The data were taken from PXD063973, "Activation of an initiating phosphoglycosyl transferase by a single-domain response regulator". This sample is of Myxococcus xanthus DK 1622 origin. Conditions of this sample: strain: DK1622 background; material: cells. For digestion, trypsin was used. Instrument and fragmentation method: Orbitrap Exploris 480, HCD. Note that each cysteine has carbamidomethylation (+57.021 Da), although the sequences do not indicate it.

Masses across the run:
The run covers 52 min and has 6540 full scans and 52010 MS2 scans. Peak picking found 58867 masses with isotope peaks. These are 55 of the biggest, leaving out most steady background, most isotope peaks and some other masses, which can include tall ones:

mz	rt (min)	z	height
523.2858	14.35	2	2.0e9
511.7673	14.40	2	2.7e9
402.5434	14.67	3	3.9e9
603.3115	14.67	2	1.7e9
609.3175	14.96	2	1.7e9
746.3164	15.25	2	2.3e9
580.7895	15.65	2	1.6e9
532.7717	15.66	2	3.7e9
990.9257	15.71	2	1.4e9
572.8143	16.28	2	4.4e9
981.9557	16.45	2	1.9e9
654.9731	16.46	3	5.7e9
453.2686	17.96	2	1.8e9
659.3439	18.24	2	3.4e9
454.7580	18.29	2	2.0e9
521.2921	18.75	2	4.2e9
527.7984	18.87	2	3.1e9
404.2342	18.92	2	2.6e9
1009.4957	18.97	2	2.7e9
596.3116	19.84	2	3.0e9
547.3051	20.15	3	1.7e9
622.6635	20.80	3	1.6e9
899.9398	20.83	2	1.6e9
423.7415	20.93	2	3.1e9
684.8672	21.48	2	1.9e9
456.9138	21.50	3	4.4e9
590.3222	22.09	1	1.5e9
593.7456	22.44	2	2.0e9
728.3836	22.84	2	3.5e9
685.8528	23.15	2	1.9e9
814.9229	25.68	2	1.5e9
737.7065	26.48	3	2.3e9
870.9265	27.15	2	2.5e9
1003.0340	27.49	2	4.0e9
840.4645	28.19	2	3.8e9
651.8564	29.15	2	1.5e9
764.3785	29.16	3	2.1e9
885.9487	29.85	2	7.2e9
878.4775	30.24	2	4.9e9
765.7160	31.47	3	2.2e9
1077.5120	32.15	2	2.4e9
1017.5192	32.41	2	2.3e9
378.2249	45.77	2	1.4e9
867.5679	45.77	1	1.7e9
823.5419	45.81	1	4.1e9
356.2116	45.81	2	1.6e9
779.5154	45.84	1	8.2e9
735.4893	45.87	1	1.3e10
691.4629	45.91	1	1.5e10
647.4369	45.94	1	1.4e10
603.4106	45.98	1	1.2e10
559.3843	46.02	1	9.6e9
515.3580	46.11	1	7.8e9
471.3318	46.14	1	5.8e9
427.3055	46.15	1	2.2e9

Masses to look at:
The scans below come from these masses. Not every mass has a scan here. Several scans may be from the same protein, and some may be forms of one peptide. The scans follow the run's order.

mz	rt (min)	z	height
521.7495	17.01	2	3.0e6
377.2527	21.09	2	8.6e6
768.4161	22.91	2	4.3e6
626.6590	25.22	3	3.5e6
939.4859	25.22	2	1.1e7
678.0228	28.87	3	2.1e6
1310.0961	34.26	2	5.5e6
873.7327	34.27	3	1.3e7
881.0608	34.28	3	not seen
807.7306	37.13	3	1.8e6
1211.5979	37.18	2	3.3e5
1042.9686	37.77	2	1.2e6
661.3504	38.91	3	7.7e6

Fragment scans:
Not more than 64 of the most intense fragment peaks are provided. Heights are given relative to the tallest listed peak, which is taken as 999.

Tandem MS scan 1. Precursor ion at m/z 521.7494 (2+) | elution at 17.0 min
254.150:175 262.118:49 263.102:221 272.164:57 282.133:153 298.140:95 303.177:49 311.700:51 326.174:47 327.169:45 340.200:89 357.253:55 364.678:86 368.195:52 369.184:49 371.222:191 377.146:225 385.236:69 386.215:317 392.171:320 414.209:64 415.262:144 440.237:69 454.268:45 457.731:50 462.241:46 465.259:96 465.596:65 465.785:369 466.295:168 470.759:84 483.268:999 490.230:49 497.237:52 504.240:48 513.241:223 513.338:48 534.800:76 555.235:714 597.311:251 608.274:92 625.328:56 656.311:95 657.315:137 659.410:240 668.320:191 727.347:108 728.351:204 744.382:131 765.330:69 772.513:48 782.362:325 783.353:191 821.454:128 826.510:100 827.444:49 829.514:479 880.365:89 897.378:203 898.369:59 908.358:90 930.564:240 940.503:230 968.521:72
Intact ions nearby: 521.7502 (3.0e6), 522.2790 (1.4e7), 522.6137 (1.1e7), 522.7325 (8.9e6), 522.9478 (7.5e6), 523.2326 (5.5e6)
Ion assignments:
- y3, 303.177
- y4, 440.237
- y6, 656.311
- y7, 727.347
- b3-H2O, 298.140
- b4-H2O, 369.184
- parent-NH3++, 513.241
Interpretation: ESVASEHGAR (moderate, 70%)
From: ATP synthase gamma chain (atpG, Q1CX34), if the peptide is right

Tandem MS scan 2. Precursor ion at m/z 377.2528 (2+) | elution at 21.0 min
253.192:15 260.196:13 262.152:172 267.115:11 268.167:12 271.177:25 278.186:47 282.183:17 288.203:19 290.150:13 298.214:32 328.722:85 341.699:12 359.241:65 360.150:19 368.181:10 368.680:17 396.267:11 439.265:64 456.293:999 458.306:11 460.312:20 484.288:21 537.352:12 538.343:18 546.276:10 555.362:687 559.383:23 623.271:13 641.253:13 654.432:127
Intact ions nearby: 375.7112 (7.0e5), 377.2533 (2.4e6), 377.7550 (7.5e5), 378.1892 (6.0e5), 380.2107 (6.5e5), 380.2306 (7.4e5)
Ion assignments:
- y2, 288.203
- y3, 359.241
- y4, 456.293
- y5, 555.362
- y5++, 278.186
- y6, 654.432
- b3, 298.214
- y2-NH3, 271.177
- y4-NH3, 439.265
- int(VPA), 268.167
- int(PAL), 282.183
Interpretation: VVVPALR (very high, 99%)
From: ABC transporter, ATP-binding protein (MXAN_2430, Q1D9M3)

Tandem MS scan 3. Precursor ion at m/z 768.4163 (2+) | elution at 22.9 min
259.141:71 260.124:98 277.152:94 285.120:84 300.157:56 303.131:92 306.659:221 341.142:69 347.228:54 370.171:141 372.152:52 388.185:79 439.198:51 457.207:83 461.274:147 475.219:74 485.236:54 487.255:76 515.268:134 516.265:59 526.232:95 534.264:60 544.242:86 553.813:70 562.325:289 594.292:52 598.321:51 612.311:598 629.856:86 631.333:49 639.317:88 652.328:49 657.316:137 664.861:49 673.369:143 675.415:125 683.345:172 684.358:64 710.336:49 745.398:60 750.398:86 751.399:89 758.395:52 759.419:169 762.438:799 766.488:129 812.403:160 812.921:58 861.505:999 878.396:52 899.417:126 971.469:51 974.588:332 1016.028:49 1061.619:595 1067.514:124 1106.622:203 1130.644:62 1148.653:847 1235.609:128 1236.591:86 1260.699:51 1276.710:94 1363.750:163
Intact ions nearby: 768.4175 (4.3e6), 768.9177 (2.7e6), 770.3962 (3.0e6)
Ion assignments:
- y3, 347.228
- y4, 461.274
- y5, 562.325
- y6, 675.415
- y7, 762.438
- y8, 861.505
- y9, 974.588
- y10, 1061.619
- y11, 1148.653
- y12, 1276.710
- y13, 1363.750
- b3, 260.124
- b4, 388.185
- b5, 475.219
- y7-NH3, 745.398
- y11-H2O, 1130.644
- y12-H2O++, 629.856
- y13-H2O++, 673.369
- b4-H2O, 370.171
- b5-H2O, 457.207
- b6-H2O, 544.242
- b7-H2O, 657.316
- parent-H2O++, 759.419
- int(SQS-H2O), 285.120
- int(SQS), 303.131
Interpretation: TASQSSIVSITNVTK (very high, 99%)
From: ABC transporter, ATP-binding protein (MXAN_2430, Q1D9M3)

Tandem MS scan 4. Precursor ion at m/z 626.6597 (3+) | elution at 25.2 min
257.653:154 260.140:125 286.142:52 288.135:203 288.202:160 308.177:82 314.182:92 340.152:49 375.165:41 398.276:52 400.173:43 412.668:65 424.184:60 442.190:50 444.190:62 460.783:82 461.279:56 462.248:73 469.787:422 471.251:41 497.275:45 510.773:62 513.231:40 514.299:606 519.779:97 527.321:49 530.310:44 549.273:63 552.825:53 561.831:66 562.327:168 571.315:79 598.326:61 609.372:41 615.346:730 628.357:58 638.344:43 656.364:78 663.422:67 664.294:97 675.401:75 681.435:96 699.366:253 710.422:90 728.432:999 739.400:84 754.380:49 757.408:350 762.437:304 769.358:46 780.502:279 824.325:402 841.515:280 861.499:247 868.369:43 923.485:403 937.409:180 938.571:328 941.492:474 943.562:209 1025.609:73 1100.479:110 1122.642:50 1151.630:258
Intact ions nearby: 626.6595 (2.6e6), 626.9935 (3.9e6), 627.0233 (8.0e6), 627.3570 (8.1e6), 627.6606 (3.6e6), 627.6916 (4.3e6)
Against scan 3, this peptide measures about 342.14 Da heavier. Recurring here: that scan's y4, y5, y6, y7 and y8.
Ion assignments:
- y4, 461.279
- y5, 562.327
- y6, 675.401
- y7, 762.437
- y8, 861.499
- b4, 444.190
Interpretation: MNPTASQSSIVSITNVTK (high, 90%)
From: ABC transporter, ATP-binding protein (MXAN_2430, Q1D9M3)

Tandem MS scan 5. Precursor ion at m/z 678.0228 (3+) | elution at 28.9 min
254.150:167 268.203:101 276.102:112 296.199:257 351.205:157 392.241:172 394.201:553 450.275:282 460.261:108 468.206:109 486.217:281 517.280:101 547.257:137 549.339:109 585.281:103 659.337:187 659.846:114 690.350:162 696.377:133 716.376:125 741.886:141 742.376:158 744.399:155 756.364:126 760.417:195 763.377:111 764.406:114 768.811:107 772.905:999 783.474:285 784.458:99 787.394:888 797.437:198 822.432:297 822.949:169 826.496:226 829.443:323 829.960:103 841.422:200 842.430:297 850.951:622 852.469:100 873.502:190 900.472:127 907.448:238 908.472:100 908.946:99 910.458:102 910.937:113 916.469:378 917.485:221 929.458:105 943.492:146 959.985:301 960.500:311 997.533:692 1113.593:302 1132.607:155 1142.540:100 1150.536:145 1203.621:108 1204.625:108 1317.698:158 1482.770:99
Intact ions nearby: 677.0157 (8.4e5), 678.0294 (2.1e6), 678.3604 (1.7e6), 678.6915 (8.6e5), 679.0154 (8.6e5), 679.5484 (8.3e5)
Ion assignments:
- y4, 517.280
- y6, 760.417
- y7, 873.502
- y9, 1132.607
- y10, 1203.621
- y11, 1317.698
- y11++, 659.337
- y13++, 744.399
- y14++, 772.905
- y15++, 822.432
- y16++, 850.951
- y17++, 916.469
- y18++, 959.985
- b9, 829.443
- b10, 900.472
- b18++, 943.492
- y14-NH3++, 764.406
- y16-NH3++, 842.430
- y17-H2O++, 907.448
- b12-NH3, 1142.540
- int(SMG), 276.102
- y10 iso1, 1204.625
Interpretation: LSMGVGGINACVISRPWSK (very high, 99%)
From: Beta-ketoacyl synthase family protein (MXAN_5868, Q1D018)

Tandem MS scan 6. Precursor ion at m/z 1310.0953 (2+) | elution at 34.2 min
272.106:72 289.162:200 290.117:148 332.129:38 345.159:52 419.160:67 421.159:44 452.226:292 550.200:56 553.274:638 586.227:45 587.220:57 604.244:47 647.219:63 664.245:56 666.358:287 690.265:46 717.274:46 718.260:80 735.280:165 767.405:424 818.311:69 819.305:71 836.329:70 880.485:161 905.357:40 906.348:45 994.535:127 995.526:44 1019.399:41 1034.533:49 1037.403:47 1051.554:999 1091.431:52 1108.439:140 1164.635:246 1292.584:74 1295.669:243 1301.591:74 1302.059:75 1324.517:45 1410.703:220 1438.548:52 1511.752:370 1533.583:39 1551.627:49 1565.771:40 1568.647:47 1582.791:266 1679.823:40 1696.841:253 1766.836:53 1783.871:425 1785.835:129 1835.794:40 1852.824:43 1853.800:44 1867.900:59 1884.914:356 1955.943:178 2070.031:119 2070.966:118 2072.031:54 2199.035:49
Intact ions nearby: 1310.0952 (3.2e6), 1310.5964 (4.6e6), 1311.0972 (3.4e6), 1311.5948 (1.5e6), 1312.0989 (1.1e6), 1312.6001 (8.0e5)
Ion assignments:
- y2, 289.162
- y3, 452.226
- y4, 553.274
- y5, 666.358
- y6, 767.405
- y7, 880.485
- y8, 994.535
- y9, 1051.554
- y10, 1164.635
- y11, 1295.669
- y12, 1410.703
- y13, 1511.752
- y14, 1582.791
- y15, 1696.841
- y16, 1783.871
- y17, 1884.914
- y18, 1955.943
- y20, 2199.035
- b3, 290.117
- b4, 421.159
- b5, 550.200
- b6, 664.245
- b7, 735.280
- b8, 836.329
- b10, 1037.403
- b11, 1108.439
- b13, 1324.517
- b15, 1568.647
- y9-NH3, 1034.533
- y14-NH3, 1565.771
- y16-NH3, 1766.836
- y17-NH3, 1867.900
- b3-H2O, 272.106
- b6-NH3, 647.219
- b7-H2O, 717.274
- b7-NH3, 718.260
- b8-H2O, 818.311
- b8-NH3, 819.305
- b9-H2O, 905.357
- b10-H2O, 1019.399
- b15-NH3, 1551.627
- parent-NH3++, 1301.591
- int(AME), 332.129
- int(SAME), 419.160
Interpretation: MSAMENATSNATDMIGNLTLTYNR (very high, 99%)
From: ATP synthase gamma chain (atpG, Q1CX34)

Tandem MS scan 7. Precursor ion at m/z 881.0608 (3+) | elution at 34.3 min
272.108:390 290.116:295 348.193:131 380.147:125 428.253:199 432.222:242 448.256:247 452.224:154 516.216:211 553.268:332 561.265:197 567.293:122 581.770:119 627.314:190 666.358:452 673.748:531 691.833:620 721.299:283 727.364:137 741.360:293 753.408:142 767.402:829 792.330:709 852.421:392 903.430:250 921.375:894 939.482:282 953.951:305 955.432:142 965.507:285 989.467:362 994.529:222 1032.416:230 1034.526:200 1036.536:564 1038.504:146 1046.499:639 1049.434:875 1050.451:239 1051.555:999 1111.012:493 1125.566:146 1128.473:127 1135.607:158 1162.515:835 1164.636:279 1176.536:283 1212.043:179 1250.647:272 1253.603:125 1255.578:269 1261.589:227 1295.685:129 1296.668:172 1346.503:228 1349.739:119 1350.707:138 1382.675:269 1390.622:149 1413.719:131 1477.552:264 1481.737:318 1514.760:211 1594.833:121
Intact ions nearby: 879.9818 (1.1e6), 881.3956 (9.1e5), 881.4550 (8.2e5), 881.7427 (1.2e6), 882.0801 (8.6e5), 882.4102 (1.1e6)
Compared with scan 6, the neutral mass is about 21.98 Da heavier. Shared peaks include scan 6's y3, y4, y5, y6, y8, y9, y10 and y11. Shifted by that mass: that scan's b13 to 1346.503.
Ion assignments:
- y3, 452.224
- y4, 553.268
- y5, 666.358
- y6, 767.402
- y8, 994.529
- y9, 1051.555
- y10, 1164.636
- y11, 1295.685
- y16++, 903.430
- y17++, 953.951
- y18++, 989.467
- y19++, 1046.499
- y20++, 1111.012
- y21++, 1176.536
- y22++, 1212.043
- y23++, 1255.578
- b3, 290.116
- b13, 1346.503
- b14, 1477.552
- y9-NH3, 1034.526
- b3-H2O, 272.108
Interpretation: MSAMENATSNATDMIGNLTLTYNR with a sodium ion in place of a proton (+21.982 Da) (unlocalised) (high, 90%)
From: ATP synthase gamma chain (atpG, Q1CX34)

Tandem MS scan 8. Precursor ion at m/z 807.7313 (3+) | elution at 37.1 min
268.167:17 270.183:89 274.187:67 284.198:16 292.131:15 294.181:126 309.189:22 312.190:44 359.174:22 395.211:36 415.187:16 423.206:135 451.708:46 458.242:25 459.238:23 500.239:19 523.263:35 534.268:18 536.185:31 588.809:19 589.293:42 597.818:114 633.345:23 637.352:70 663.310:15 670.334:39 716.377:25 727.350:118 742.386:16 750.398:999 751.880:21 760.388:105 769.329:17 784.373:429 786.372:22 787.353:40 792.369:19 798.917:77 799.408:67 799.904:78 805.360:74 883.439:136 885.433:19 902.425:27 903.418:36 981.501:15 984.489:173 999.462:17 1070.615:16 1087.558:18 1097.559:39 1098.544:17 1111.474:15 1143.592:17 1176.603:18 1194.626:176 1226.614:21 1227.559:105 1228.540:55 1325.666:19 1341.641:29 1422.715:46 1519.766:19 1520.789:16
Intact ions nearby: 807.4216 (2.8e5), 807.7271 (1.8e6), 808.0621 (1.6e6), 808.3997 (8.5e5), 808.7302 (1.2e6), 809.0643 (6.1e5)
Ion assignments:
- y4, 523.263
- y5, 670.334
- y6, 727.350
- y7, 784.373
- y8, 883.439
- y9, 984.489
- y10, 1097.559
- y11, 1194.626
- y11++, 597.818
- y12, 1325.666
- y13, 1422.715
- y14, 1519.766
- y14++, 760.388
- b3, 270.183
- b5, 458.242
- b8, 805.360
- b10, 999.462
- b12, 1227.559
- y11-H2O, 1176.603
- y11-H2O++, 588.809
- y14-NH3++, 751.880
- y15-H2O++, 799.904
- b8-H2O, 787.353
- int(PLT-H2O), 294.181
- int(PLT), 312.190
- int(PPPM), 423.206
- int(PPPMPL), 633.345
Interpretation: AVVMGMTDPPPMPLTVGGFYNAR (very high, 99%)
From: Beta-ketoacyl synthase family protein (MXAN_5868, Q1D018)

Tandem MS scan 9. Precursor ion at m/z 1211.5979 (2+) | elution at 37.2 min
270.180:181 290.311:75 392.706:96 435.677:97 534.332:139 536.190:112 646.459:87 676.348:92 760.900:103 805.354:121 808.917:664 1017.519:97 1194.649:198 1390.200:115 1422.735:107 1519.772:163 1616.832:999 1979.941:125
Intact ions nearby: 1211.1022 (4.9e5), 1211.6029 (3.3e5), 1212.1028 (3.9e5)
Ion assignments:
- y11, 1194.649
- y13, 1422.735
- y14, 1519.772
- y15, 1616.832
- y15++, 808.917
- b3, 270.180
- b8, 805.354
Interpretation: AVVMGMTDPPPMPLTVGGFYNAR picked at isotope +1 (low, 60%)
From: Beta-ketoacyl synthase family protein (MXAN_5868, Q1D018), if the peptide is right

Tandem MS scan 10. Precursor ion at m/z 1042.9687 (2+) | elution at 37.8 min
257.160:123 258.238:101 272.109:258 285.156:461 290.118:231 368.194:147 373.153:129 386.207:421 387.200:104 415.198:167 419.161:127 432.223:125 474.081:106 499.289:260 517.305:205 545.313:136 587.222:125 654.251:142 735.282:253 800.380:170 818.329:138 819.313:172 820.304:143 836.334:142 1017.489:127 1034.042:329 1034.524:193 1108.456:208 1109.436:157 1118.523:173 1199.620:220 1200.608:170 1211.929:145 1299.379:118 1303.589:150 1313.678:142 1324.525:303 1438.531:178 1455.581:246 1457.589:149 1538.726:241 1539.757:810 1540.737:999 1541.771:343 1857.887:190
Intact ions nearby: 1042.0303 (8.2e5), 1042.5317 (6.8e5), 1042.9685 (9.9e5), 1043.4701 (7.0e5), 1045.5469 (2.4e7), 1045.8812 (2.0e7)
Compared with scan 6, this peptide measures about 534.25 Da lighter. Shared peaks include that scan's b3, b7, b8, b11 and b13. Moved by the same mass: scan 6's y9 to 517.305 (y5 here).
Ion assignments:
- y5, 517.305
- b3, 290.118
- b7, 735.282
- b8, 836.334
- b11, 1108.456
- b13, 1324.525
- b14, 1455.581
- y5-H2O, 499.289
- b3-H2O, 272.109
- b8-H2O, 818.329
- b8-NH3, 819.313
- b14-NH3, 1438.531
- int(IGN), 285.156
- int(GNLT), 386.207
- int(SAME), 419.161
Interpretation: MSAMENATSNATDMIGNLTL (high, 90%)
From: ATP synthase gamma chain (atpG, Q1CX34)

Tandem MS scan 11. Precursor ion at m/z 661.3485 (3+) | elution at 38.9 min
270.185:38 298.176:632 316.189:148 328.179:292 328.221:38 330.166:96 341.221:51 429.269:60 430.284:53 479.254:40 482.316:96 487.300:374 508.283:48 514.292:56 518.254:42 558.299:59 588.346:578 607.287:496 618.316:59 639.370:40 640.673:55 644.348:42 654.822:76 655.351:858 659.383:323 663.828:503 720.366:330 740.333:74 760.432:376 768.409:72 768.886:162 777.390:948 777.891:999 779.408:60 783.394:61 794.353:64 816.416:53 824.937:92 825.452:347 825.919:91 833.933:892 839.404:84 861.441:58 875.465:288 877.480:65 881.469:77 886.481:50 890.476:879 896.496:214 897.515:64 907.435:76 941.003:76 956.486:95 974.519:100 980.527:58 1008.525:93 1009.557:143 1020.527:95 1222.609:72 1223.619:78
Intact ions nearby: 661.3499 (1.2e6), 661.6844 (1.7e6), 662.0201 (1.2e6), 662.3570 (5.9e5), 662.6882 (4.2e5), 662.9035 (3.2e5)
Ion assignments: none made
Interpretation: unidentified

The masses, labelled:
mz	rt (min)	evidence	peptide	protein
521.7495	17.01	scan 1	ESVASEHGAR (uncertain)	atpG, if the peptide is right
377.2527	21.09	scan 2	VVVPALR	ABC transporter, ATP-binding protein (Q1D9M3)
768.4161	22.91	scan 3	TASQSSIVSITNVTK	ABC transporter, ATP-binding protein (Q1D9M3)
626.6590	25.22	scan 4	MNPTASQSSIVSITNVTK	ABC transporter, ATP-binding protein (Q1D9M3)
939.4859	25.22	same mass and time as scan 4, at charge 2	MNPTASQSSIVSITNVTK	ABC transporter, ATP-binding protein (Q1D9M3)
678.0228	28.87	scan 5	LSMGVGGINACVISRPWSK	Beta-ketoacyl synthase family protein (Q1D018)
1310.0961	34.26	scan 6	MSAMENATSNATDMIGNLTLTYNR	atpG
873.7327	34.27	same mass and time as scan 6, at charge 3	MSAMENATSNATDMIGNLTLTYNR	atpG
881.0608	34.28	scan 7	MSAMENATSNATDMIGNLTLTYNR with a sodium ion in place of a proton (+21.982 Da) (unlocalised)	atpG
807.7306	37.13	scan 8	AVVMGMTDPPPMPLTVGGFYNAR	Beta-ketoacyl synthase family protein (Q1D018)
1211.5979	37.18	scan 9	AVVMGMTDPPPMPLTVGGFYNAR picked at isotope +1 (uncertain)	Beta-ketoacyl synthase family protein (Q1D018), if the peptide is right
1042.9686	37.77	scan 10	MSAMENATSNATDMIGNLTL	atpG
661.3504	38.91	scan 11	unknown	-

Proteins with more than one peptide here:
- Scans 2, 3 and 4: 3 peptides of ABC transporter, ATP-binding protein (MXAN_2430, Q1D9M3). These scans cover residues 1-18 and 25-31 of its 247 residues.
- Scans 5 and 8: 2 peptides of Beta-ketoacyl synthase family protein (MXAN_5868, Q1D018). These scans cover residues 299-321 and 504-522 of its 522 residues. Scan 9 may belong here too.
- Scans 6, 7 and 10: 2 peptides of ATP synthase gamma chain (atpG, Q1CX34). These scans cover residues 250-273 of its 294 residues. Scan 1 may belong here too.